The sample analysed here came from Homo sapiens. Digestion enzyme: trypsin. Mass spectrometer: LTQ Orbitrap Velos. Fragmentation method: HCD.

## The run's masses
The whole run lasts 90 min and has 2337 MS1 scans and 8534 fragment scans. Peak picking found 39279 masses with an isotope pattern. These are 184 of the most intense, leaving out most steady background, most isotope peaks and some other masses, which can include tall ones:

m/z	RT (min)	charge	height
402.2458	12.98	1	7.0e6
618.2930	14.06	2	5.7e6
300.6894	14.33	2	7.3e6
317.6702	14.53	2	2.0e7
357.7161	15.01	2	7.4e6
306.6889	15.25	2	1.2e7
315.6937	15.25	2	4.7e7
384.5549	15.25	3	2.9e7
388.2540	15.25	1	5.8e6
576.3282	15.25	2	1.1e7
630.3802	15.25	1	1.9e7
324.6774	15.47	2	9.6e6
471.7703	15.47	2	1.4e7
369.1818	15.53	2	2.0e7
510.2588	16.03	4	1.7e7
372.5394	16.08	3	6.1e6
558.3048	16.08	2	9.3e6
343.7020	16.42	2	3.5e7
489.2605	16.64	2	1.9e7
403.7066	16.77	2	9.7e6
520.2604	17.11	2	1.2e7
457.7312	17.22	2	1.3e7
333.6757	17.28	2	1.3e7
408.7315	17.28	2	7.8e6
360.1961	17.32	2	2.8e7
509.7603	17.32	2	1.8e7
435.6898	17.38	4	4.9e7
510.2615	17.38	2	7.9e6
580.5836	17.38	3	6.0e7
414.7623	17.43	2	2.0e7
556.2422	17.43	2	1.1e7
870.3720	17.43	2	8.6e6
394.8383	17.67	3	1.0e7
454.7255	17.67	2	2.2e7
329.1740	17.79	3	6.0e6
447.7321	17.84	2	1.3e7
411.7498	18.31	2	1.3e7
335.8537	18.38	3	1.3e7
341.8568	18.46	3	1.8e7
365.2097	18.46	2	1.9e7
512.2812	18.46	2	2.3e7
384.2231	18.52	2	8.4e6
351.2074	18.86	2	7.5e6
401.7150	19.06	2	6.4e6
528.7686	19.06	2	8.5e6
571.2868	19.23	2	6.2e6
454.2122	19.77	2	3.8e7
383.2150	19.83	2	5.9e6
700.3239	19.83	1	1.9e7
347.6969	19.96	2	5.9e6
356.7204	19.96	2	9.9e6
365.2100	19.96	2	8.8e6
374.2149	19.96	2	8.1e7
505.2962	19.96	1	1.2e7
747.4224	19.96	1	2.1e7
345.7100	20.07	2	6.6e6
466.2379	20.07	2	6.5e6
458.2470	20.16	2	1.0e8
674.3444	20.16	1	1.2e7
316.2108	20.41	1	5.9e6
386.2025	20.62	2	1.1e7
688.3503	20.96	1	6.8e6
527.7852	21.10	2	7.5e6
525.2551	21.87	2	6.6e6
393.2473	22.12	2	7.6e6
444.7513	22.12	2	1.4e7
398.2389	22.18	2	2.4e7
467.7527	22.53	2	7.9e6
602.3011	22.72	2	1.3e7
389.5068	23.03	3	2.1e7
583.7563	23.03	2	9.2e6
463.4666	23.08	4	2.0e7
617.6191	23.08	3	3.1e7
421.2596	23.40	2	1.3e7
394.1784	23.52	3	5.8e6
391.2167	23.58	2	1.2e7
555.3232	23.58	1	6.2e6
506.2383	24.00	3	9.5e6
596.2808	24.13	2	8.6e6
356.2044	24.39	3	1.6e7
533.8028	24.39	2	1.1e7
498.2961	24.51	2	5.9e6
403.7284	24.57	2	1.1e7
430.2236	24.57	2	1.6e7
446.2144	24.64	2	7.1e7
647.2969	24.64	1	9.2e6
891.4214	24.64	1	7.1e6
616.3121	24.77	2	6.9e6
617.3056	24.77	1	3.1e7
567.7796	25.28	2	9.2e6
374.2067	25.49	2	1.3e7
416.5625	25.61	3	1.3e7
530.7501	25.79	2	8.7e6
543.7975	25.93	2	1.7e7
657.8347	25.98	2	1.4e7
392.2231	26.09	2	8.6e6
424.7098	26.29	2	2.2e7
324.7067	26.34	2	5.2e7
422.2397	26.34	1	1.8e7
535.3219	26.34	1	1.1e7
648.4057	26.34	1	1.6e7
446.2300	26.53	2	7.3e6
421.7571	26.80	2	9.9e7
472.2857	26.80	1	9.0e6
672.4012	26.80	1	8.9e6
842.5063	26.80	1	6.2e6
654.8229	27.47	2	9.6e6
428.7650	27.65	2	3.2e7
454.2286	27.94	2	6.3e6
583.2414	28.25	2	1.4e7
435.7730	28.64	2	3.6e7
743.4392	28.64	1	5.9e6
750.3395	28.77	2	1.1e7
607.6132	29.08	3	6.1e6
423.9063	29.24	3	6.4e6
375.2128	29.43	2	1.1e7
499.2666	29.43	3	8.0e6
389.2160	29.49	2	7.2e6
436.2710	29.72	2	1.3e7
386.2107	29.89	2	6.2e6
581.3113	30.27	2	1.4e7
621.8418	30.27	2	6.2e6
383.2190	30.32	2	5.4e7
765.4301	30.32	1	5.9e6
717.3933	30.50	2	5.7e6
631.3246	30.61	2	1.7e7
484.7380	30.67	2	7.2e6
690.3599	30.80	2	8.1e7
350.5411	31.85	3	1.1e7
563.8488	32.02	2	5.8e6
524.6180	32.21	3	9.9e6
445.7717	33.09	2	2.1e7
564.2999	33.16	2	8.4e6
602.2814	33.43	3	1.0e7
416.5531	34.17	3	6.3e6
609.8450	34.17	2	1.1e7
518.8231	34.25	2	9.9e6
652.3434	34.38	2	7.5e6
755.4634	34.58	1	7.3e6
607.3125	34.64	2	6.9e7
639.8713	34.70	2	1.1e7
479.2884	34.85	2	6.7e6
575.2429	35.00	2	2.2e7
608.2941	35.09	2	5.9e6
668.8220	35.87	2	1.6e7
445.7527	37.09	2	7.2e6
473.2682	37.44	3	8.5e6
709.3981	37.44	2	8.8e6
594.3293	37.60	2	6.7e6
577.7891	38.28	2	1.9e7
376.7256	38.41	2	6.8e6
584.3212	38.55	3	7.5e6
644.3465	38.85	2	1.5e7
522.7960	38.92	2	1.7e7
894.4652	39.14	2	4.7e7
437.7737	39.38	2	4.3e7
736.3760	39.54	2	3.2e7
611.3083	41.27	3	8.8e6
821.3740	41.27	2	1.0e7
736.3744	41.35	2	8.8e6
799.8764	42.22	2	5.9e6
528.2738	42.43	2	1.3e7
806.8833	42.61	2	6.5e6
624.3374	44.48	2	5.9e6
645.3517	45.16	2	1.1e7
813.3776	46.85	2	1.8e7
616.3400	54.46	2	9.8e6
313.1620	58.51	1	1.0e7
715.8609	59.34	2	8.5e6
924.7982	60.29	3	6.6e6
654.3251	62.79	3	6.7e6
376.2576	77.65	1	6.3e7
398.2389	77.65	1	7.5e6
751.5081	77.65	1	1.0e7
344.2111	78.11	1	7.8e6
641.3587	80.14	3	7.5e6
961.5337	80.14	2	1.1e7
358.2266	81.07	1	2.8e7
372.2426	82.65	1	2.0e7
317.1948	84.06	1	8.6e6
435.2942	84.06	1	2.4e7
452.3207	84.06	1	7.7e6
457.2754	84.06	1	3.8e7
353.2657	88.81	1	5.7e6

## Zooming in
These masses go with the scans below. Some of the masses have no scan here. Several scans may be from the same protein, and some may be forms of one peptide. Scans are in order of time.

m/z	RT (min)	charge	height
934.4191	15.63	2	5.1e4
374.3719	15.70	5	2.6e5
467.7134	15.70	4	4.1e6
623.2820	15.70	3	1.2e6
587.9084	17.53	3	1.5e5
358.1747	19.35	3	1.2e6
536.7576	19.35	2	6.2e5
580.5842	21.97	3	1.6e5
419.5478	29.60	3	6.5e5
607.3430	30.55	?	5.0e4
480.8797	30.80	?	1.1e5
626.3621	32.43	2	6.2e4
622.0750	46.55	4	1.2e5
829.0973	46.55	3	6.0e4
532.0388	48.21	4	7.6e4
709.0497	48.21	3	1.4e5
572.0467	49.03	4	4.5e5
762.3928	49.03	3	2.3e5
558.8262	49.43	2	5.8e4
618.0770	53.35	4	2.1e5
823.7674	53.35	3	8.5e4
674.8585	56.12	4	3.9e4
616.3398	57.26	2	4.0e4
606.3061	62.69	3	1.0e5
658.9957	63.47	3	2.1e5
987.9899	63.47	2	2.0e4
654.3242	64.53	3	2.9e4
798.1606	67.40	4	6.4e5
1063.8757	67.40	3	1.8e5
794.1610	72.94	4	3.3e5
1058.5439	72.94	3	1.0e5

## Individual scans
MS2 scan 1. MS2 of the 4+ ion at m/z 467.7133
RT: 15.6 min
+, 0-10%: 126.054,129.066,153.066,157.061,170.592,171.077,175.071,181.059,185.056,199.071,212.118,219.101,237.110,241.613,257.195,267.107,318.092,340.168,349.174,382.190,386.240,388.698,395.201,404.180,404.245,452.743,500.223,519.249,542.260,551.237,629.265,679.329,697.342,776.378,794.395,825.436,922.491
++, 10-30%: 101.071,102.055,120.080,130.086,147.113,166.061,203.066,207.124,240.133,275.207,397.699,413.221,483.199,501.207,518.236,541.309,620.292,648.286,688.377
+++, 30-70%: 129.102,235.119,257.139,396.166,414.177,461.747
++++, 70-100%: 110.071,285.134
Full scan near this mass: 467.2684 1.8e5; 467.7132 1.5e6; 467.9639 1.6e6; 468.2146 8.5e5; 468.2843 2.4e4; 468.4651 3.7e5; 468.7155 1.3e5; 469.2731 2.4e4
Ranked matches:
  HFESQSDDPHFHEKK [0.99]
From: Caspase-7 (CASP7, P55210)
Assigned peaks: y1 at 147.113, y2 at 275.207, y3 at 404.245, y4 at 541.309, y5 at 688.377, y6 at 825.436, y6^2+ at 413.221, y7 at 922.491, y7^2+ at 461.747, y10^2+ at 620.292, b2 at 285.134, b3 at 414.177, b4 at 501.207, b5 at 629.265, y1-H2O at 129.102, y1-NH3 at 130.086, y2-H2O at 257.195, y3-H2O at 386.240, y7-H2O^2+ at 452.743, b3-H2O at 396.166, b4-H2O at 483.199, a2 at 257.139, internal SD-CO at 175.071, internal SD-H2O at 185.056, internal SD at 203.066, internal PH-CO at 207.124, internal PH at 235.119, internal HE at 267.107, internal SDD at 318.092, internal PHF at 382.190, internal HEK at 395.201, internal PHFH at 519.249, internal HFHE at 551.237, internal PHFHE at 648.286, internal PHFHEK at 776.378, imm Q at 101.071, imm E at 102.055, imm H at 110.071, imm F at 120.080

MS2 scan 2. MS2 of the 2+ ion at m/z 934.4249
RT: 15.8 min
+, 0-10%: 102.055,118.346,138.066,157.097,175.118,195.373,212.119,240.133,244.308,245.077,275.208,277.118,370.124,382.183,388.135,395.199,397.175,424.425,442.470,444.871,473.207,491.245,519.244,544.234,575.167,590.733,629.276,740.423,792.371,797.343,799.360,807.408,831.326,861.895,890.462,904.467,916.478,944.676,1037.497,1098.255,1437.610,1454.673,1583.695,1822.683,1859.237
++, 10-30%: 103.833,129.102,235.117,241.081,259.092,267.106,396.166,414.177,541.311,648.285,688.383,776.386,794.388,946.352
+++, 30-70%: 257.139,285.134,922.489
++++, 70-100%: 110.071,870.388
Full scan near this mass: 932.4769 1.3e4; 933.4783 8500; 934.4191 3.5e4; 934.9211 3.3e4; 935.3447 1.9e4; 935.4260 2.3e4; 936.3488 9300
Same neutral mass as scan 1, at another charge and at about the same time. Recurring here: scan 1's b2, b3, b5, y2, y4, y5 and y7.
Ranked matches:
  HFESQSDDPHFHEKK [0.99]
From: Caspase-7 (CASP7, P55210)
Assigned peaks: y2 at 275.208, y4 at 541.311, y5 at 688.383, y7 at 922.489, y8 at 1037.497, y12 at 1454.673, y13 at 1583.695, y13^2+ at 792.371, b2 at 285.134, b3 at 414.177, b5 at 629.276, b7 at 831.326, b8 at 946.352, b10^2+ at 590.733, y1-H2O at 129.102, y7-H2O at 904.467, b3-H2O at 396.166, a2 at 257.139, internal PH at 235.117, internal FE at 277.118, internal PHFH at 519.244, internal PHFHE at 648.285, internal PHFHEK at 776.386, imm E at 102.055, imm H at 110.071

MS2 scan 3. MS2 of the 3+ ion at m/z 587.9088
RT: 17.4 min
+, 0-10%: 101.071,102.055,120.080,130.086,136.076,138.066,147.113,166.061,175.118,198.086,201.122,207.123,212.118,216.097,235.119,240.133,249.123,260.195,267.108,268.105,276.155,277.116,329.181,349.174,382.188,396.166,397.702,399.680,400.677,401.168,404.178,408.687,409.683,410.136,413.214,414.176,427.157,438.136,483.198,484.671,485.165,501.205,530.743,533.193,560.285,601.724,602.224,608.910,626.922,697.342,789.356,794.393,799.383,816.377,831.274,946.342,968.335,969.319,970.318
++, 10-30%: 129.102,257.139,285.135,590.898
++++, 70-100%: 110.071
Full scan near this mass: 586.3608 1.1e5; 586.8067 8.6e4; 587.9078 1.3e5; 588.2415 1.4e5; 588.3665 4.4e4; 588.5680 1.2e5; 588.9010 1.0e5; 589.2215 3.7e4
Relative to scan 1, the neutral mass is about 106.12 Da lighter. The peaks in common include scan 1's b2, b3, b4 and y1.
Ranked matches:
  HFESQSDDPHFHEK with a sodium ion in place of a proton (+21.982 Da); the site is not settled [0.90]
From: Caspase-7 (CASP7, P55210)
Assigned peaks: y1 at 147.113, y2 at 276.155, y3 at 413.214, y4 at 560.285, y5 at 697.342, y5^2+ at 349.174, y6 at 794.393, y6^2+ at 397.702, b2 at 285.135, b3 at 414.176, b4 at 501.205, b7^2+ at 427.157, b8 at 968.335, b8^2+ at 484.671, b9^2+ at 533.193, b10^2+ at 601.724, y1-H2O at 129.102, y1-NH3 at 130.086, b3-H2O at 396.166, b4-H2O at 483.198, a2 at 257.139, internal SQ-H2O at 198.086, internal PH-CO at 207.123, internal SQ at 216.097, internal PH at 235.119, internal FE-CO at 249.123, internal HE at 267.108, internal FE at 277.116, internal PHF at 382.188, imm Q at 101.071, imm E at 102.055, imm H at 110.071, imm F at 120.080, b10^2+ M+1 at 602.224

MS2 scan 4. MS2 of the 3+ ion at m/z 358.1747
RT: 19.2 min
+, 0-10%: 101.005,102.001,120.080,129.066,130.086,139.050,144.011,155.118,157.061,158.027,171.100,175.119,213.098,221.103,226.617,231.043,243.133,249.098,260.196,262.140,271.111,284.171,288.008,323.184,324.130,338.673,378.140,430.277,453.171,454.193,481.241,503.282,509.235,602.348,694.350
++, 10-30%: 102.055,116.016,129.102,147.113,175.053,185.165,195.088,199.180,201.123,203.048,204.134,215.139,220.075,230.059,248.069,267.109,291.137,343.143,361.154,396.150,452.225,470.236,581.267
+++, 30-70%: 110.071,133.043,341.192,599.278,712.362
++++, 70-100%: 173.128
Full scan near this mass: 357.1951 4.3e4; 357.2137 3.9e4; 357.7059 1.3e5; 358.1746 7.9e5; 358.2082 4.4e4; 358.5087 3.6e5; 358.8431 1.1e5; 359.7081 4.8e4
Ranked matches:
  C(+57.02)SILEEHGK [0.99]
From: Caspase-7 (CASP7, P55210)
Assigned peaks: y1 at 147.113, y2 at 204.134, y3 at 341.192, y3^2+ at 171.100, y4 at 470.236, y5 at 599.278, y6 at 712.362, b2 at 248.069, b3 at 361.154, y1-H2O at 129.102, y1-NH3 at 130.086, y3-H2O at 323.184, y4-H2O at 452.225, y4-H2O^2+ at 226.617, y5-H2O at 581.267, y5-H2O^2+ at 291.137, y6-H2O at 694.350, b2-H2O at 230.059, b3-H2O at 343.143, a1 at 133.043, a2 at 220.075, internal SI-CO at 173.128, internal HG at 195.088, internal SI at 201.123, internal LE-CO at 215.139, internal LE at 243.133, internal EH-H2O at 249.098, internal EH at 267.109, internal EHG at 324.130, internal EEH-H2O at 378.140, internal EEH at 396.150, internal EEHG at 453.171, internal LEEH at 509.235, imm E at 102.055, imm H at 110.071

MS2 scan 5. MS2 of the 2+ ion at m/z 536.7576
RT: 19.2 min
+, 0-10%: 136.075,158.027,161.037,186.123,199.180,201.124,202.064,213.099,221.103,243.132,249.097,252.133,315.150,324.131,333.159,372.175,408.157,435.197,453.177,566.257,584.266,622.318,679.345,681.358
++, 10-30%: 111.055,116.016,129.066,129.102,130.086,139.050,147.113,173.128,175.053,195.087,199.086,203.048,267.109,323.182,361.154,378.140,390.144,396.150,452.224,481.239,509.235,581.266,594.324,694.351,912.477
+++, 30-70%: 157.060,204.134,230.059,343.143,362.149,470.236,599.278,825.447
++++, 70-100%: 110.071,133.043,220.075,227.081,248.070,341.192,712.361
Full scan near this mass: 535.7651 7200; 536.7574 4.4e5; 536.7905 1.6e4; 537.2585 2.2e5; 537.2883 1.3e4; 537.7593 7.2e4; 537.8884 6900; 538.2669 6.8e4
Same neutral mass as scan 4, in a different charge state and at about the same time. Shared peaks include that scan's b2, b3, y1, y2, y3, y4, y5 and y6.
Ranked matches:
  C(+57.02)SILEEHGK [0.99]
From: Caspase-7 (CASP7, P55210)
Assigned peaks: y1 at 147.113, y2 at 204.134, y3 at 341.192, y4 at 470.236, y5 at 599.278, y6 at 712.361, y7 at 825.447, y8 at 912.477, b2 at 248.070, b3 at 361.154, b7^2+ at 435.197, y1-H2O at 129.102, y1-NH3 at 130.086, y2-H2O at 186.123, y3-H2O at 323.182, y4-H2O at 452.224, y5-H2O at 581.266, y6-H2O at 694.351, b2-H2O at 230.059, b3-H2O at 343.143, a1 at 133.043, a2 at 220.075, a3 at 333.159, internal SI-CO at 173.128, internal HG at 195.087, internal SI at 201.124, internal LE at 243.132, internal EH-H2O at 249.097, internal EH at 267.109, internal EHG at 324.131, internal LEE at 372.175, internal EEH-H2O at 378.140, internal EEH at 396.150, internal LEEH at 509.235, imm H at 110.071

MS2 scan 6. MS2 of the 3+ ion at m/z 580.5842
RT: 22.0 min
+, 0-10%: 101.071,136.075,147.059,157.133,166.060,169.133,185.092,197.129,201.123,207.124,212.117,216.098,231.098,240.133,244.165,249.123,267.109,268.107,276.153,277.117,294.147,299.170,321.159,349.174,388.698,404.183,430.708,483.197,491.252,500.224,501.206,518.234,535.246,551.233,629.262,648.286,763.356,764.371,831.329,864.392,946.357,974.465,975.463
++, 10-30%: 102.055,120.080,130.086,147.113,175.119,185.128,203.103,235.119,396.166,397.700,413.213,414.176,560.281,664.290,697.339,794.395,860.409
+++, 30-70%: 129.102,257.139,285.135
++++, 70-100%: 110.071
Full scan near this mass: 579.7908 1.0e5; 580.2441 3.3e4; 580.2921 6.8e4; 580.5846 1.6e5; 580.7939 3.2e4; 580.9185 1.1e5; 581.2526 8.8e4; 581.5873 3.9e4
Against scan 3, the neutral mass is about 21.97 Da lighter. Shared peaks include scan 3's y1, y2, y3, y4, y5, y5^2+, y6 and y6^2+. Shifted by that mass: that scan's b8 to 946.357.
Ranked matches:
  HFESQSDDPHFHEK [0.99]
From: Caspase-7 (CASP7, P55210)
Assigned peaks: y1 at 147.113, y2 at 276.153, y3 at 413.213, y4 at 560.281, y5 at 697.339, y5^2+ at 349.174, y6 at 794.395, y6^2+ at 397.700, b2 at 285.135, b3 at 414.176, b4 at 501.206, b5 at 629.262, b7 at 831.329, b8 at 946.357, y1-H2O at 129.102, y1-NH3 at 130.086, y6-H2O^2+ at 388.698, b3-H2O at 396.166, b4-H2O at 483.197, a2 at 257.139, internal PH-CO at 207.124, internal SQ at 216.098, internal PH at 235.119, internal FE-CO at 249.123, internal HE at 267.109, internal FE at 277.117, internal HFHE at 551.233, internal PHFHE at 648.286, imm Q at 101.071, imm E at 102.055, imm H at 110.071, imm F at 120.080

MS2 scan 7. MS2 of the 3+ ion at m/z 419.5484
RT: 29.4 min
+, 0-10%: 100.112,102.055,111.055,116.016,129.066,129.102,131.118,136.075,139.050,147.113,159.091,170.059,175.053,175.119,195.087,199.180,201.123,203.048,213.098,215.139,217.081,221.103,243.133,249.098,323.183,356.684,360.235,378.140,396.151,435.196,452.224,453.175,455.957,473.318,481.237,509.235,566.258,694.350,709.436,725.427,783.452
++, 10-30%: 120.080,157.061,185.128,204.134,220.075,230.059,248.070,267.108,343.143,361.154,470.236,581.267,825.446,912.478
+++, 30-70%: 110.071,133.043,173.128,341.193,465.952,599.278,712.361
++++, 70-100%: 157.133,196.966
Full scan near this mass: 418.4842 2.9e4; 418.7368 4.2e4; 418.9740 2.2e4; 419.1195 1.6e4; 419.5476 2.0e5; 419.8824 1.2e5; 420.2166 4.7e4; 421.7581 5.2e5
Against scan 4, the neutral mass is about 184.12 Da heavier. The peaks in common include scan 4's y1, y2, y3, y4, y5 and y6.
Ranked matches:
  ALC(+57.02)SILEEHGK [0.99]
From: Caspase-7 (CASP7, P55210)
Assigned peaks: y1 at 147.113, y2 at 204.134, y3 at 341.193, y4 at 470.236, y5 at 599.278, y6 at 712.361, y6^2+ at 356.684, y7 at 825.446, y8 at 912.478, b2 at 185.128, y1-H2O at 129.102, y3-H2O at 323.183, y4-H2O at 452.224, y5-H2O at 581.267, y6-H2O at 694.350, a2 at 157.133, internal LC(+57.02)S-H2O at 343.143, internal LC(+57.02)S at 361.154, internal EEH-H2O at 378.140, internal EEH at 396.151, internal EEHG at 453.175, internal LEEH at 509.235, imm E at 102.055, imm H at 110.071, imm C(cam) at 133.043

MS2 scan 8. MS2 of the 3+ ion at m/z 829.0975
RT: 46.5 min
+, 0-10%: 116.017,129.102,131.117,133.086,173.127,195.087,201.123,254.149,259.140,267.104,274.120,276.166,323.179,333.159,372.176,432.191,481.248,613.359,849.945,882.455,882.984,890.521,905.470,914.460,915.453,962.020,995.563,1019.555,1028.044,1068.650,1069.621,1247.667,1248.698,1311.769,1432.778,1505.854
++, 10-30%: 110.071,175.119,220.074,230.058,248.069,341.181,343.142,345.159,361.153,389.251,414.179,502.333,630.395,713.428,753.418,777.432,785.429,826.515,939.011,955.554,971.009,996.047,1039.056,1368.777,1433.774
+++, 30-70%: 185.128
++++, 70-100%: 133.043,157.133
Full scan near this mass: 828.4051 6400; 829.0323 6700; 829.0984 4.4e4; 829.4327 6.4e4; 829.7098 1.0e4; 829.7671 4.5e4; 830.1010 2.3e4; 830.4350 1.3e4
Compared with scan 7, this peptide measures about 1228.65 Da heavier. Shared peaks include that scan's b2. Moved by the same mass, divided by the ion's charge: that scan's y2 to 1432.778 (y12 here), y6^2+ to 971.009 (y16^2+ here).
Ranked matches:
  ALC(+57.02)SILEEHGKDLEIM(+15.99)QILTR [0.99]
From: Caspase-7 (CASP7, P55210)
Assigned peaks: y1 at 175.119, y2 at 276.166, y3 at 389.251, y4 at 502.333, y5 at 630.395, y6 at 777.432, y7 at 890.521, y8 at 1019.555, y10 at 1247.667, y12 at 1432.778, y13^2+ at 785.429, y14^2+ at 849.945, y15^2+ at 914.460, y16^2+ at 971.009, b2 at 185.128, b3 at 345.159, b4 at 432.191, y2-NH3 at 259.140, y6-CH4SO at 713.428, y7-CH4SO at 826.515, y8-CH4SO at 955.554, y11-CH4SO at 1311.769, y12-CH4SO at 1368.777, y15-H2O^2+ at 905.470, y16-CH4SO^2+ at 939.011, b4-H2O at 414.179, a2 at 157.133, internal SI-CO at 173.127, internal HG at 195.087, internal SI at 201.123, internal C(+57.02)S-CO at 220.074, internal C(+57.02)S-H2O at 230.058, internal C(+57.02)S at 248.069, internal LC(+57.02) at 274.120, internal LC(+57.02)S-H2O at 343.142, internal LC(+57.02)S at 361.153, internal LEE at 372.176, imm H at 110.071, imm C(cam) at 133.043, y12 M+1 at 1433.774

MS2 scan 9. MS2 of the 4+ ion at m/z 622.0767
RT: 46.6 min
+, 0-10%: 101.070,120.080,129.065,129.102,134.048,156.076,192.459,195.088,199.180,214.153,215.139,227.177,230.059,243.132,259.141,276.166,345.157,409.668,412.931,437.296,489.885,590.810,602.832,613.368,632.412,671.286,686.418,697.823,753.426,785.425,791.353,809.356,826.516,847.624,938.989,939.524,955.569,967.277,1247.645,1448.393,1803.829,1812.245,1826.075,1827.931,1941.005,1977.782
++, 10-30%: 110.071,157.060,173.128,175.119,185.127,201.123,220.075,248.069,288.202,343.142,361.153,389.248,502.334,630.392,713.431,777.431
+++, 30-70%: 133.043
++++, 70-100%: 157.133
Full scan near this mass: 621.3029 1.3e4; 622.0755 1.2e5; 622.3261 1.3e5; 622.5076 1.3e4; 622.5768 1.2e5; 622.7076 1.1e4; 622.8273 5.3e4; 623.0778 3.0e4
The same neutral mass as scan 8, in a different charge state and at about the same time. The peaks in common include that scan's y1, y2, y3, y4, y5, y6, y10 and y13^2+.
Ranked matches:
  ALC(+57.02)SILEEHGKDLEIM(+15.99)QILTR [0.99]
From: Caspase-7 (CASP7, P55210)
Assigned peaks: y1 at 175.119, y2 at 276.166, y3 at 389.248, y4 at 502.334, y5 at 630.392, y6 at 777.431, y10 at 1247.645, y13^2+ at 785.425, y15 at 1827.931, y16 at 1941.005, b2 at 185.127, b3 at 345.157, y2-NH3 at 259.141, y5-NH3 at 613.368, y6-CH4SO at 713.431, y7-CH4SO at 826.516, y13-CH4SO^2+ at 753.426, a2 at 157.133, internal SI-CO at 173.128, internal HG at 195.088, internal SI at 201.123, internal LT at 215.139, internal C(+57.02)S-CO at 220.075, internal C(+57.02)S-H2O at 230.059, internal LE at 243.132, internal C(+57.02)S at 248.069, internal LC(+57.02)S-H2O at 343.142, internal LC(+57.02)S at 361.153, imm Q at 101.070, imm H at 110.071, imm C(cam) at 133.043

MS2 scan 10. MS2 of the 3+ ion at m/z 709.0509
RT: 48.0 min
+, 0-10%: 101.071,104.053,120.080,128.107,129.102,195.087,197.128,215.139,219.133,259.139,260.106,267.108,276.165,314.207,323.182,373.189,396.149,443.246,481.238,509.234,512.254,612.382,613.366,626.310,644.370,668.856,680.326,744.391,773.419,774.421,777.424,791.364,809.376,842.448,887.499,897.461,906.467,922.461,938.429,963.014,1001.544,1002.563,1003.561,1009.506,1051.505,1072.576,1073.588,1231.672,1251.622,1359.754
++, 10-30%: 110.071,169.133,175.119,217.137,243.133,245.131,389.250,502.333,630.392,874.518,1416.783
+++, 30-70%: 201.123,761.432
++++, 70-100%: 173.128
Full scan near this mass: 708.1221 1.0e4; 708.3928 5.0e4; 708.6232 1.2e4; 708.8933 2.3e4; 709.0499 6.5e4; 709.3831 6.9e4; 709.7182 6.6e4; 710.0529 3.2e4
Relative to scan 8, the neutral mass is about 360.14 Da lighter. The peaks in common include scan 8's y1, y2, y3, y4 and y5.
Ranked matches:
  SILEEHGKDLEIMQILTR [0.99]
From: Caspase-7 (CASP7, P55210)
Assigned peaks: y1 at 175.119, y2 at 276.165, y3 at 389.250, y4 at 502.333, y5 at 630.392, y6 at 761.432, y7 at 874.518, y8 at 1003.561, y10 at 1231.672, y11 at 1359.754, y12 at 1416.783, y13^2+ at 777.424, y15^2+ at 906.467, y16^2+ at 963.014, b2 at 201.123, b3 at 314.207, b4 at 443.246, b9 at 1009.506, b11 at 1251.622, b11^2+ at 626.310, y2-NH3 at 259.139, y5-H2O at 612.382, y5-NH3 at 613.366, y15-H2O^2+ at 897.461, a2 at 173.128, internal HG at 195.087, internal LT-H2O at 197.128, internal LT at 215.139, internal IM-CO at 217.137, internal LE at 243.133, internal IM at 245.131, internal MQ at 260.106, internal EH at 267.108, internal HGK at 323.182, internal IMQ at 373.189, internal EEH at 396.149, internal LEEH at 509.234, imm Q at 101.071, imm M at 104.053, imm H at 110.071

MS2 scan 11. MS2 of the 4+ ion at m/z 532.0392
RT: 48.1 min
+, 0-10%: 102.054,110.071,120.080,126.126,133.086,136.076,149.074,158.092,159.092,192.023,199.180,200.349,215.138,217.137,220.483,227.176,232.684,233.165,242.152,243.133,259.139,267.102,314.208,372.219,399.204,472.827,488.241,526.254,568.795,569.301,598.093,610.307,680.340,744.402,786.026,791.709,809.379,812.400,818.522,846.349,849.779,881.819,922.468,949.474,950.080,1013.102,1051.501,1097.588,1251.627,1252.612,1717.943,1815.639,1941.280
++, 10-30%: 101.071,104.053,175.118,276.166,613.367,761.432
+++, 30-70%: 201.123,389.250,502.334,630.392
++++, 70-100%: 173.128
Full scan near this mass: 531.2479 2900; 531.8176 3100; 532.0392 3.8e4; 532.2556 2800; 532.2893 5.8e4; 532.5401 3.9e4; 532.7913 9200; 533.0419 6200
Same neutral mass as scan 10, in a different charge state and at about the same time. The peaks in common include scan 10's b3, b11, y1, y2, y3, y4, y5 and y6.
Ranked matches:
  SILEEHGKDLEIMQILTR [0.99]
From: Caspase-7 (CASP7, P55210)
Assigned peaks: y1 at 175.118, y2 at 276.166, y3 at 389.250, y4 at 502.334, y5 at 630.392, y6 at 761.432, b2 at 201.123, b3 at 314.208, b11 at 1251.627, b14^2+ at 812.400, y1-NH3 at 158.092, y2-NH3 at 259.139, y3-NH3 at 372.219, y5-NH3 at 613.367, y6-NH3 at 744.402, a2 at 173.128, internal IL-CO at 199.180, internal LT at 215.138, internal IL at 227.176, internal QI at 242.152, internal LE at 243.133, imm Q at 101.071, imm E at 102.054, imm M at 104.053, imm H at 110.071

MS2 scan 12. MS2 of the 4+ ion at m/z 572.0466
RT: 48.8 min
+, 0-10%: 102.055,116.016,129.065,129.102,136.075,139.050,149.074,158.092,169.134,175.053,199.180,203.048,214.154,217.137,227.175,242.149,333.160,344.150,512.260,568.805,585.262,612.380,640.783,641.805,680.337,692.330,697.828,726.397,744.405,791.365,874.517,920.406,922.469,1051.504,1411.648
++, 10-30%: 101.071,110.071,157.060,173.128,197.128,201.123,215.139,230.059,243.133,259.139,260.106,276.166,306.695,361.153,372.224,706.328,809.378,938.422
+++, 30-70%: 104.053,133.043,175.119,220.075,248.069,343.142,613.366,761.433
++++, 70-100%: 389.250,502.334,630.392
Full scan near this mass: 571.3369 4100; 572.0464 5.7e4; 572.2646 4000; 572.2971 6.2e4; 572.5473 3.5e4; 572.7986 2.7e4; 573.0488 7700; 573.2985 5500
Compared with scan 10, this peptide measures about 160.03 Da heavier. Recurring here: scan 10's y1, y2, y3, y4, y5, y6 and y7. Shifted by that mass, divided by the ion's charge: scan 10's b2 to 361.153 (b3 here), b11 to 1411.648 (b12 here), b11^2+ to 706.328 (b12^2+ here).
Ranked matches:
  C(+57.02)SILEEHGKDLEIMQILTR [0.99]
From: Caspase-7 (CASP7, P55210)
Assigned peaks: y1 at 175.119, y2 at 276.166, y3 at 389.250, y4 at 502.334, y5 at 630.392, y6 at 761.433, y7 at 874.517, b2 at 248.069, b3 at 361.153, b10^2+ at 585.262, b11^2+ at 641.805, b12 at 1411.648, b12^2+ at 706.328, y1-NH3 at 158.092, y2-NH3 at 259.139, y3-NH3 at 372.224, y5-H2O at 612.380, y5-NH3 at 613.366, y5-H2O^2+ at 306.695, y6-NH3 at 744.405, b2-H2O at 230.059, b3-H2O at 343.142, a1 at 133.043, a2 at 220.075, a3 at 333.160, internal SI-CO at 173.128, internal LT-H2O at 197.128, internal IL-CO at 199.180, internal SI at 201.123, internal QI-CO at 214.154, internal LT at 215.139, internal IL at 227.175, internal QI at 242.149, internal LE at 243.133, internal MQ at 260.106, imm Q at 101.071, imm E at 102.055, imm M at 104.053, imm H at 110.071

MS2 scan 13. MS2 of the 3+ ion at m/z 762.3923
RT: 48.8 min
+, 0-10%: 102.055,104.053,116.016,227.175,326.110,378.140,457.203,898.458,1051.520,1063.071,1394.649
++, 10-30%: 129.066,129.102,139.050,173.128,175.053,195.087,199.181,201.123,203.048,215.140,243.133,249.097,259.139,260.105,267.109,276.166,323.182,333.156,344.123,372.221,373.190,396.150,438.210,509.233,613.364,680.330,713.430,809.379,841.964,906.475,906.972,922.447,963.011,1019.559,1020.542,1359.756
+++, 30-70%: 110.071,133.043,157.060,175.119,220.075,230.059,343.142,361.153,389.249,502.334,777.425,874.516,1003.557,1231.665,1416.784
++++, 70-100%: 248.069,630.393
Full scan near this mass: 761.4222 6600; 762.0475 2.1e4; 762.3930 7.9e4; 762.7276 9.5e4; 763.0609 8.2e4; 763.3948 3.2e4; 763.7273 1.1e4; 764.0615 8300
The same neutral mass as scan 12, in a different charge state and at about the same time. Recurring here: that scan's b2, b3, y1, y2, y3, y4, y5 and y7.
Ranked matches:
  C(+57.02)SILEEHGKDLEIMQILTR [0.99]
From: Caspase-7 (CASP7, P55210)
Assigned peaks: y1 at 175.119, y2 at 276.166, y3 at 389.249, y4 at 502.334, y5 at 630.393, y7 at 874.516, y8 at 1003.557, y10 at 1231.665, y11 at 1359.756, y12 at 1416.784, y13^2+ at 777.425, y15^2+ at 906.475, y16^2+ at 963.011, y17^2+ at 1019.559, y18^2+ at 1063.071, b2 at 248.069, b3 at 361.153, y2-NH3 at 259.139, y3-NH3 at 372.221, y5-NH3 at 613.364, b2-H2O at 230.059, b3-H2O at 343.142, a1 at 133.043, a2 at 220.075, a3 at 333.156, internal SI-CO at 173.128, internal HG at 195.087, internal IL-CO at 199.181, internal SI at 201.123, internal LT at 215.140, internal IL at 227.175, internal LE at 243.133, internal EH-H2O at 249.097, internal MQ at 260.105, internal EH at 267.109, internal HGK at 323.182, internal IMQ at 373.190, internal EEH-H2O at 378.140, internal EEH at 396.150, internal HGKD at 438.210, internal LEEH at 509.233, imm E at 102.055, imm M at 104.053, imm H at 110.071, y15^2+ M+1 at 906.972

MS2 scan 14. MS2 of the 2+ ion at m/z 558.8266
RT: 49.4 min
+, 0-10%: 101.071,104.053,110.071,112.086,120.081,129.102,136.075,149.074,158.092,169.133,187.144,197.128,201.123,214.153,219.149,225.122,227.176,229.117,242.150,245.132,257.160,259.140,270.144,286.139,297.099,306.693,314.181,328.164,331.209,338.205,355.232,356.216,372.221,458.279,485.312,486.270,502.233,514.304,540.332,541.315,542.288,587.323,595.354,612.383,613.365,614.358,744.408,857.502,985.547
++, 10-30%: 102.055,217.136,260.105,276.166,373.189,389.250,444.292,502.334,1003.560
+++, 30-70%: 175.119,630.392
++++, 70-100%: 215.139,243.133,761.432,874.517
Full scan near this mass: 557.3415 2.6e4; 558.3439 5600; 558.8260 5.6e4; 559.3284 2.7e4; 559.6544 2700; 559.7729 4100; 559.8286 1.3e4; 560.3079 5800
Compared with scan 11, this peptide measures about 1008.49 Da lighter. Recurring here: scan 11's y1, y2, y3, y4, y5 and y6. Moved by the same mass: scan 11's b11 to 243.133 (b2 here).
Ranked matches:
  LEIMQILTR [0.99]
From: Caspase-7 (CASP7, P55210)
Assigned peaks: y1 at 175.119, y2 at 276.166, y3 at 389.250, y4 at 502.334, y5 at 630.392, y6 at 761.432, y7 at 874.517, y8 at 1003.560, b2 at 243.133, b3 at 356.216, y1-NH3 at 158.092, y2-NH3 at 259.140, y3-NH3 at 372.221, y4-NH3 at 485.312, y5-H2O at 612.383, y5-NH3 at 613.365, y5-H2O^2+ at 306.693, y6-NH3 at 744.408, y8-H2O at 985.547, b2-H2O at 225.122, b3-H2O at 338.205, a2 at 215.139, internal QI-CO at 214.153, internal IM-CO at 217.136, internal IL at 227.176, internal QI at 242.150, internal IM at 245.132, internal MQ at 260.105, internal QIL at 355.232, internal IMQ at 373.189, internal IMQI at 486.270, internal EIMQ at 502.233, imm Q at 101.071, imm E at 102.055, imm M at 104.053, imm R-NH3 at 112.086

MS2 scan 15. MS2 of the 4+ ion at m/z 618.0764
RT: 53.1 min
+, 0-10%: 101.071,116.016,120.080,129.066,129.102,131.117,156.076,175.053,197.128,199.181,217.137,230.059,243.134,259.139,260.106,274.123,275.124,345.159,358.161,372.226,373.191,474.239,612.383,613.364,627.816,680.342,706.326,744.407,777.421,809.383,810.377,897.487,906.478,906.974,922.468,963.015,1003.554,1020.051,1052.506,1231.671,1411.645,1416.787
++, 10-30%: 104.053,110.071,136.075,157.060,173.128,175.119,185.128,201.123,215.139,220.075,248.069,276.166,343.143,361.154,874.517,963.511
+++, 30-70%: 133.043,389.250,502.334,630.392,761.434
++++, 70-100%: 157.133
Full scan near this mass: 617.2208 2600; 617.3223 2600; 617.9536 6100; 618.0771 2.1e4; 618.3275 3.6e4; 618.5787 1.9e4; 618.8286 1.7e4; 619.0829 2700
Relative to scan 8, the neutral mass is about 15.99 Da lighter. Recurring here: scan 8's b2, b3, y1, y2, y3, y4 and y5. Shifted by that mass: scan 8's y6 to 761.434, y7 to 874.517, y8 to 1003.554, y10 to 1231.671, y12 to 1416.787.
Ranked matches:
  ALC(+57.02)SILEEHGKDLEIMQILTR [0.99]
From: Caspase-7 (CASP7, P55210)
Assigned peaks: y1 at 175.119, y2 at 276.166, y3 at 389.250, y4 at 502.334, y5 at 630.392, y6 at 761.434, y7 at 874.517, y8 at 1003.554, y10 at 1231.671, y12 at 1416.787, y13^2+ at 777.421, y16^2+ at 963.015, b2 at 185.128, b3 at 345.159, y2-NH3 at 259.139, y3-NH3 at 372.226, y5-H2O at 612.383, y5-NH3 at 613.364, y6-NH3 at 744.407, a2 at 157.133, internal SI-CO at 173.128, internal LT-H2O at 197.128, internal SI at 201.123, internal LT at 215.139, internal C(+57.02)S-CO at 220.075, internal C(+57.02)S-H2O at 230.059, internal LE at 243.134, internal C(+57.02)S at 248.069, internal MQ at 260.106, internal LC(+57.02) at 274.123, internal LC(+57.02)S-H2O at 343.143, internal DLE at 358.161, internal LC(+57.02)S at 361.154, internal IMQ at 373.191, internal LC(+57.02)SI at 474.239, imm Q at 101.071, imm M at 104.053, imm H at 110.071, imm C(cam) at 133.043, y16^2+ M+1 at 963.511

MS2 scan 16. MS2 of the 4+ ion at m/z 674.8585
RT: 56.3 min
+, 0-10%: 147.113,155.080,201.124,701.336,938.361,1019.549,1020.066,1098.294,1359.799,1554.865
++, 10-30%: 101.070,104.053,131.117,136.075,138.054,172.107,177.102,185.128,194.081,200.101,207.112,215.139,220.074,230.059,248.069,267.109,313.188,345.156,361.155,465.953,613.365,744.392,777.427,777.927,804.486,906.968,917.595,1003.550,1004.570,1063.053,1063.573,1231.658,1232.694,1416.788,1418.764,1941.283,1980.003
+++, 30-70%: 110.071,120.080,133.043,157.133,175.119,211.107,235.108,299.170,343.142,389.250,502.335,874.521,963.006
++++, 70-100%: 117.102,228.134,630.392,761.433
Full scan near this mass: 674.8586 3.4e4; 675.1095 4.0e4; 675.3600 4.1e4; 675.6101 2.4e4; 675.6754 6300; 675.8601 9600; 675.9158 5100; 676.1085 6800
Relative to scan 15, this peptide measures about 227.13 Da heavier. The peaks in common include scan 15's y5, y6, y7, y8, y10, y12, y13^2+ and y16^2+.
Ranked matches:
  VQALC(+57.02)SILEEHGKDLEIMQILTR [0.99]
From: Caspase-7 (CASP7, P55210)
Assigned peaks: y1 at 175.119, y3 at 389.250, y4 at 502.335, y5 at 630.392, y6 at 761.433, y7 at 874.521, y8 at 1003.550, y10 at 1231.658, y12 at 1416.788, y13^2+ at 777.427, y16^2+ at 963.006, y17^2+ at 1019.549, y18^2+ at 1063.053, b2 at 228.134, b3 at 299.170, y5-NH3 at 613.365, b2-NH3 at 211.107, internal AL-CO at 157.133, internal QA-CO at 172.107, internal AL at 185.128, internal QA at 200.101, internal SI at 201.124, internal LT at 215.139, internal C(+57.02)S-CO at 220.074, internal C(+57.02)S-H2O at 230.059, internal C(+57.02)S at 248.069, internal EH at 267.109, internal QAL at 313.188, internal LC(+57.02)S-H2O at 343.142, internal ALC(+57.02) at 345.156, internal LC(+57.02)S at 361.155, imm Q at 101.070, imm M at 104.053, imm H at 110.071, imm C(cam) at 133.043, y13^2+ M+1 at 777.927

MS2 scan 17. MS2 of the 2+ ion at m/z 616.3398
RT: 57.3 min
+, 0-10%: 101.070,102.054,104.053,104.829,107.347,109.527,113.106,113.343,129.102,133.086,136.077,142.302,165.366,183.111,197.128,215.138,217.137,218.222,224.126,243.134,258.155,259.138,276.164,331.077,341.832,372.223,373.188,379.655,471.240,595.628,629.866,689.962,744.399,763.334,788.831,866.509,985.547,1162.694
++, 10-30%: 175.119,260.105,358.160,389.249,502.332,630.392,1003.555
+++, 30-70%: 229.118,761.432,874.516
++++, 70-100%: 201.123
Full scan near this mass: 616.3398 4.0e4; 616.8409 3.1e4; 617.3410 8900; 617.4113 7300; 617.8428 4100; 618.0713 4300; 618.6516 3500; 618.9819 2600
Relative to scan 14, this peptide measures about 115.03 Da heavier. The peaks in common include scan 14's y1, y2, y3, y4, y5, y6, y7 and y8. Moved by the same mass: scan 14's b2 to 358.160 (b3 here), b3 to 471.240 (b4 here).
Ranked matches:
  DLEIMQILTR [0.99]
From: Caspase-7 (CASP7, P55210)
Assigned peaks: y1 at 175.119, y2 at 276.164, y3 at 389.249, y4 at 502.332, y5 at 630.392, y6 at 761.432, y7 at 874.516, y8 at 1003.555, b2 at 229.118, b3 at 358.160, b4 at 471.240, y2-H2O at 258.155, y2-NH3 at 259.138, y3-NH3 at 372.223, y6-NH3 at 744.399, y8-H2O at 985.547, a2 at 201.123, internal LT-H2O at 197.128, internal LT at 215.138, internal LE at 243.134, internal MQ at 260.105, internal IMQ at 373.188, imm Q at 101.070, imm E at 102.054, imm M at 104.053

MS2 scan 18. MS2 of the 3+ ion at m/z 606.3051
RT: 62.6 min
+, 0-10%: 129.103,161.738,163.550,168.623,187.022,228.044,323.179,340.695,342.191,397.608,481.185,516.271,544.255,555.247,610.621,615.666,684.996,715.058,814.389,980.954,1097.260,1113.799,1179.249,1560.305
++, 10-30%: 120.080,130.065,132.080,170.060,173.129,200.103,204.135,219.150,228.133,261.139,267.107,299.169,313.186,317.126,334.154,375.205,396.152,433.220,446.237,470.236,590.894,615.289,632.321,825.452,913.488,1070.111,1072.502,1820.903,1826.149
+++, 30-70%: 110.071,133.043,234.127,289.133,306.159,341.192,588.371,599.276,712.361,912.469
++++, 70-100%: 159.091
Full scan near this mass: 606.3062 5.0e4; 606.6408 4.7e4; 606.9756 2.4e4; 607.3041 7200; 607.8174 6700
Against scan 7, the neutral mass is about 560.27 Da heavier. Shared peaks include that scan's y2, y3, y4, y5, y6, y7 and y8.
Ranked matches:
  WFVQALC(+57.02)SILEEHGK [0.99]
From: Caspase-7 (CASP7, P55210)
Assigned peaks: y2 at 204.135, y3 at 341.192, y4 at 470.236, y5 at 599.276, y6 at 712.361, y7 at 825.452, y8 at 912.469, y9 at 1072.502, b2 at 334.154, b3 at 433.220, b5 at 632.321, y1-H2O at 129.103, b4-NH3 at 544.255, b5-NH3 at 615.289, a2 at 306.159, internal QA at 200.103, internal VQ at 228.133, internal EH at 267.107, internal VQA at 299.169, internal QAL at 313.186, internal EEH at 396.152, internal FVQA at 446.237, imm H at 110.071, imm F at 120.080, imm C(cam) at 133.043, imm W at 159.091

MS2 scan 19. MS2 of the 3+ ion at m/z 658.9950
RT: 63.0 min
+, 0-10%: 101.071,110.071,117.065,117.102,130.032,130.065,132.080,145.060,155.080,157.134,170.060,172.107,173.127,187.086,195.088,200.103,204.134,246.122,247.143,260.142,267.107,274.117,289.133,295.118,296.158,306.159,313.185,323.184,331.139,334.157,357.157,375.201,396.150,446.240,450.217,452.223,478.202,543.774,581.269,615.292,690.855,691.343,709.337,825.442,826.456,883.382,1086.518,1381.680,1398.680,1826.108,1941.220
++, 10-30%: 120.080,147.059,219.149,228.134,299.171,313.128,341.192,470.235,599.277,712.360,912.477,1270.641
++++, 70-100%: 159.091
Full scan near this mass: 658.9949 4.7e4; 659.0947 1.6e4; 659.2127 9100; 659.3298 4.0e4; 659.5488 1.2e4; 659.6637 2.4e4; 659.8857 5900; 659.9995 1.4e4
Relative to scan 18, this peptide measures about 158.07 Da heavier. Recurring here: scan 18's y2, y3, y4, y5, y6, y7 and y8.
Ranked matches:
  GSWFVQALC(+71.04)SILEEHGK [0.90]
From: Caspase-7 (CASP7, P55210)
Assigned peaks: y2 at 204.134, y3 at 341.192, y4 at 470.235, y5 at 599.277, y6 at 712.360, y7 at 825.442, y8 at 912.477, y9 at 1086.518, y11 at 1270.641, b2 at 145.060, b3 at 331.139, y3-H2O at 323.184, y4-H2O at 452.223, y5-H2O at 581.269, y12-NH3 at 1381.680, y12-H2O^2+ at 690.855, y12-NH3^2+ at 691.343, b3-H2O at 313.128, a2 at 117.065, internal QA-CO at 172.107, internal HG at 195.088, internal QA at 200.103, internal FV-CO at 219.149, internal VQ at 228.134, internal SW-CO at 246.122, internal FV at 247.143, internal EH at 267.107, internal SW at 274.117, internal VQA at 299.171, internal WF-CO at 306.159, internal QAL at 313.185, internal WF at 334.157, internal FVQ at 375.201, internal EEH at 396.150, internal FVQA at 446.240, imm Q at 101.071, imm H at 110.071, imm F at 120.080, imm W at 159.091

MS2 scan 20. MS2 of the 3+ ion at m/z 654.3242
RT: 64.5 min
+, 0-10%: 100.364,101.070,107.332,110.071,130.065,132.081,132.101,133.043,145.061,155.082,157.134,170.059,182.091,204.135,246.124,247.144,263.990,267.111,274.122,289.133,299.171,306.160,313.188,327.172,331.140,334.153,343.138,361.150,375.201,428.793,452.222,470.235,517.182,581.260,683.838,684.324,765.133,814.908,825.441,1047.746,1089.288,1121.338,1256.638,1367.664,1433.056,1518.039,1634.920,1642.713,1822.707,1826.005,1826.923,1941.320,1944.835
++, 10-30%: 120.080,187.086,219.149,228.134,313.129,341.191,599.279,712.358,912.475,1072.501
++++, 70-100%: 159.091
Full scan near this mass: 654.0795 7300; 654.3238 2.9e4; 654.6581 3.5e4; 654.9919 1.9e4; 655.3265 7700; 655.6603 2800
Against scan 19, the neutral mass is about 14.01 Da lighter. Recurring here: that scan's b3, y2, y3, y4, y5, y6, y7 and y8. Moved by the same mass: scan 19's y9 to 1072.501, y11 to 1256.638.
Ranked matches:
  GSWFVQALC(+57.02)SILEEHGK [0.99]
From: Caspase-7 (CASP7, P55210)
Assigned peaks: y2 at 204.135, y3 at 341.191, y4 at 470.235, y5 at 599.279, y6 at 712.358, y7 at 825.441, y8 at 912.475, y9 at 1072.501, y11 at 1256.638, b2 at 145.061, b3 at 331.140, y4-H2O at 452.222, y5-H2O at 581.260, y12-NH3 at 1367.664, y12-H2O^2+ at 683.838, y12-NH3^2+ at 684.324, b3-H2O at 313.129, internal FV-CO at 219.149, internal VQ at 228.134, internal LC(+57.02)-CO at 246.124, internal FV at 247.144, internal LC(+57.02) at 274.122, internal VQA at 299.171, internal WF-CO at 306.160, internal QAL at 313.188, internal WF at 334.153, internal FVQ at 375.201, imm Q at 101.070, imm H at 110.071, imm F at 120.080, imm C(cam) at 133.043, imm W at 159.091

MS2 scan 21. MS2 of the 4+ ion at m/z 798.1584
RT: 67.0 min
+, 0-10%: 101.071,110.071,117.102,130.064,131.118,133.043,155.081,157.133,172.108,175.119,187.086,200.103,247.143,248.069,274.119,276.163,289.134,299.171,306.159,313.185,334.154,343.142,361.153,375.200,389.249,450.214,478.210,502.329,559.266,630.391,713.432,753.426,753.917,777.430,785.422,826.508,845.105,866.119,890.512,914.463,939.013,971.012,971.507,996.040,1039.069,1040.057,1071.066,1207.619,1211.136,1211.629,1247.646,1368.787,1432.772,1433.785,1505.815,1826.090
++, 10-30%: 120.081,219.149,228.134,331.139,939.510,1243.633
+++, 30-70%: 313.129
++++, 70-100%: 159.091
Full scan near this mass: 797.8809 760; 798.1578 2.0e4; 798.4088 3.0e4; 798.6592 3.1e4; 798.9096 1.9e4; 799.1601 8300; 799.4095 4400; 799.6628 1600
Compared with scan 9, the neutral mass is about 704.33 Da heavier. The peaks in common include scan 9's y1, y2, y3, y4, y5, y6, y10 and y13^2+.
Ranked matches:
  GSWFVQALC(+57.02)SILEEHGKDLEIM(+15.99)QILTR [0.99]
From: Caspase-7 (CASP7, P55210)
Assigned peaks: y1 at 175.119, y2 at 276.163, y3 at 389.249, y4 at 502.329, y5 at 630.391, y6 at 777.430, y7 at 890.512, y10 at 1247.646, y12 at 1432.772, y13^2+ at 785.422, y15^2+ at 914.463, y16^2+ at 971.012, y18^2+ at 1071.066, y20^2+ at 1207.619, b3 at 331.139, b4 at 478.210, y6-CH4SO at 713.432, y7-CH4SO at 826.508, y12-CH4SO at 1368.787, y13-CH4SO^2+ at 753.426, y16-CH4SO^2+ at 939.013, y18-CH4SO^2+ at 1039.069, b3-H2O at 313.129, b5-H2O at 559.266, a4 at 450.214, internal QA-CO at 172.108, internal QA at 200.103, internal FV-CO at 219.149, internal VQ at 228.134, internal FV at 247.143, internal C(+57.02)S at 248.069, internal SW at 274.119, internal VQA at 299.171, internal WF-CO at 306.159, internal QAL at 313.185, internal WF at 334.154, internal LC(+57.02)S-H2O at 343.142, internal LC(+57.02)S at 361.153, internal FVQ at 375.200, imm Q at 101.071, imm H at 110.071, imm F at 120.081, imm C(cam) at 133.043, imm W at 159.091, y16-CH4SO^2+ M+1 at 939.510, y16^2+ M+1 at 971.507, y12 M+1 at 1433.785

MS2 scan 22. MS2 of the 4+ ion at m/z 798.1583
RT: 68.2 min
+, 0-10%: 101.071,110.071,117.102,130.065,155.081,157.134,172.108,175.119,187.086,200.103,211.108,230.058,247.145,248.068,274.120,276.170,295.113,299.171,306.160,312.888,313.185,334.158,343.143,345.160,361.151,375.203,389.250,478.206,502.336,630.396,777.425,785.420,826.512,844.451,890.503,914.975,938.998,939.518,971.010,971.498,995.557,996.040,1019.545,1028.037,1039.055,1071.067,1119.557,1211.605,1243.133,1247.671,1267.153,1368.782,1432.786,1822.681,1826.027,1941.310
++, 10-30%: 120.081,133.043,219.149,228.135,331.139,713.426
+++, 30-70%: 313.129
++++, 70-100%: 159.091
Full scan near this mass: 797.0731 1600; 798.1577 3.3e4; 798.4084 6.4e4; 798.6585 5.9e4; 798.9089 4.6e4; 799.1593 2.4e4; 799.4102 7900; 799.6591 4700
The same precursor as scan 21. Shared peaks include scan 21's y5, y6, y7, y10, y12, y13^2+, y16^2+ and y18^2+.
Ranked matches:
  GSWFVQALC(+57.02)SILEEHGKDLEIM(+15.99)QILTR [0.99]
From: Caspase-7 (CASP7, P55210)
Assigned peaks: y1 at 175.119, y2 at 276.170, y3 at 389.250, y4 at 502.336, y5 at 630.396, y6 at 777.425, y7 at 890.503, y8 at 1019.545, y10 at 1247.671, y12 at 1432.786, y13^2+ at 785.420, y16^2+ at 971.010, y18^2+ at 1071.067, y21^2+ at 1243.133, b3 at 331.139, b4 at 478.206, y6-CH4SO at 713.426, y7-CH4SO at 826.512, y12-CH4SO at 1368.782, b3-H2O at 313.129, internal QA-CO at 172.108, internal QA at 200.103, internal FV-CO at 219.149, internal VQ at 228.135, internal C(+57.02)S-H2O at 230.058, internal FV at 247.145, internal C(+57.02)S at 248.068, internal SW at 274.120, internal VQA at 299.171, internal WF-CO at 306.160, internal QAL at 313.185, internal WF at 334.158, internal LC(+57.02)S-H2O at 343.143, internal ALC(+57.02) at 345.160, internal LC(+57.02)S at 361.151, internal FVQ at 375.203, imm Q at 101.071, imm H at 110.071, imm F at 120.081, imm C(cam) at 133.043, imm W at 159.091

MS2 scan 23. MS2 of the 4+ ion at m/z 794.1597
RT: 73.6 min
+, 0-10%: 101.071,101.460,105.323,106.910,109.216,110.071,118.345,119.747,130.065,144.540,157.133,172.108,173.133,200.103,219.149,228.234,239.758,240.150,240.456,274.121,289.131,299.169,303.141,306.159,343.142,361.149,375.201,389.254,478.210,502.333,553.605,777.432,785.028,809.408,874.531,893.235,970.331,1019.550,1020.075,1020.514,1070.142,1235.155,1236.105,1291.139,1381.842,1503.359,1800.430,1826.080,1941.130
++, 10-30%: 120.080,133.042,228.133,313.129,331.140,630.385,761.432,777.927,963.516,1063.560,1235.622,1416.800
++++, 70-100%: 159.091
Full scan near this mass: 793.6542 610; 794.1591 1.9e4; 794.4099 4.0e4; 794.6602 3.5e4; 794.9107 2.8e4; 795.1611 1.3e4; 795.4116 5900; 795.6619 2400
Compared with scan 22, the neutral mass is about 15.99 Da lighter. The peaks in common include scan 22's b3, b4, y3, y4 and y5. Shifted by that mass, divided by the ion's charge: that scan's y6 to 761.432, y12 to 1416.800, y13^2+ to 777.432, y21^2+ to 1235.155.
Ranked matches:
  GSWFVQALC(+57.02)SILEEHGKDLEIMQILTR [0.90]
From: Caspase-7 (CASP7, P55210)
Assigned peaks: y3 at 389.254, y4 at 502.333, y5 at 630.385, y6 at 761.432, y7 at 874.531, y12 at 1416.800, y13^2+ at 777.432, y17^2+ at 1019.550, y21^2+ at 1235.155, b3 at 331.140, b4 at 478.210, b3-H2O at 313.129, a3 at 303.141, internal QA-CO at 172.108, internal QA at 200.103, internal VQ at 228.133, internal SW at 274.121, imm Q at 101.071, imm H at 110.071, imm F at 120.080, imm C(cam) at 133.042, imm W at 159.091, y13^2+ M+1 at 777.927

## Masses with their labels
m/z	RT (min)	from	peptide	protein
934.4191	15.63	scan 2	HFESQSDDPHFHEKK	CASP7
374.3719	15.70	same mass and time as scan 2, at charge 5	HFESQSDDPHFHEKK	CASP7
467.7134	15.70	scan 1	HFESQSDDPHFHEKK	CASP7
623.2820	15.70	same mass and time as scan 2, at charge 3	HFESQSDDPHFHEKK	CASP7
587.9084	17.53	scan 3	HFESQSDDPHFHEK, carrying a sodium ion in place of a proton (+21.982 Da) at an undetermined site	CASP7
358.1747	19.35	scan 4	C(+57.02)SILEEHGK	CASP7
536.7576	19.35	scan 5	C(+57.02)SILEEHGK	CASP7
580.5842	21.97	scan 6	HFESQSDDPHFHEK	CASP7
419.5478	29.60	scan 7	ALC(+57.02)SILEEHGK	CASP7
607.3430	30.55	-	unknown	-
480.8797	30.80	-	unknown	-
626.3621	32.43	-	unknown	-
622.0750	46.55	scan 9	ALC(+57.02)SILEEHGKDLEIM(+15.99)QILTR	CASP7
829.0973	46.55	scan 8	ALC(+57.02)SILEEHGKDLEIM(+15.99)QILTR	CASP7
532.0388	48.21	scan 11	SILEEHGKDLEIMQILTR	CASP7
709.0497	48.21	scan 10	SILEEHGKDLEIMQILTR	CASP7
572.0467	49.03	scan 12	C(+57.02)SILEEHGKDLEIMQILTR	CASP7
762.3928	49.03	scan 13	C(+57.02)SILEEHGKDLEIMQILTR	CASP7
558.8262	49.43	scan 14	LEIMQILTR	CASP7
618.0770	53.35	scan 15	ALC(+57.02)SILEEHGKDLEIMQILTR	CASP7
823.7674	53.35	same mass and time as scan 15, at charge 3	ALC(+57.02)SILEEHGKDLEIMQILTR	CASP7
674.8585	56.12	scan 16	VQALC(+57.02)SILEEHGKDLEIMQILTR	CASP7
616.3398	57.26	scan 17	DLEIMQILTR	CASP7
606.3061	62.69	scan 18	WFVQALC(+57.02)SILEEHGK	CASP7
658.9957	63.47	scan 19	GSWFVQALC(+71.04)SILEEHGK	CASP7
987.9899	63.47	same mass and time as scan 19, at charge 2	GSWFVQALC(+71.04)SILEEHGK	CASP7
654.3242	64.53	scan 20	GSWFVQALC(+57.02)SILEEHGK	CASP7
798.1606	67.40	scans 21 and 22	GSWFVQALC(+57.02)SILEEHGKDLEIM(+15.99)QILTR	CASP7
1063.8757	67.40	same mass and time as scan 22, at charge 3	GSWFVQALC(+57.02)SILEEHGKDLEIM(+15.99)QILTR	CASP7
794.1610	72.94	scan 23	GSWFVQALC(+57.02)SILEEHGKDLEIMQILTR	CASP7
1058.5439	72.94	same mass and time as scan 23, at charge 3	GSWFVQALC(+57.02)SILEEHGKDLEIMQILTR	CASP7

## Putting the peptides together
- Scans 1, 2, 3, 4, 5, 6, 7, 8, 9, 10, 11, 12, 13, 14, 15, 16, 17, 18, 19, 20, 21, 22 and 23: 13 peptides of Caspase-7 (CASP7, P55210). These scans cover residues 238-264 and 272-286 of its 303 residues.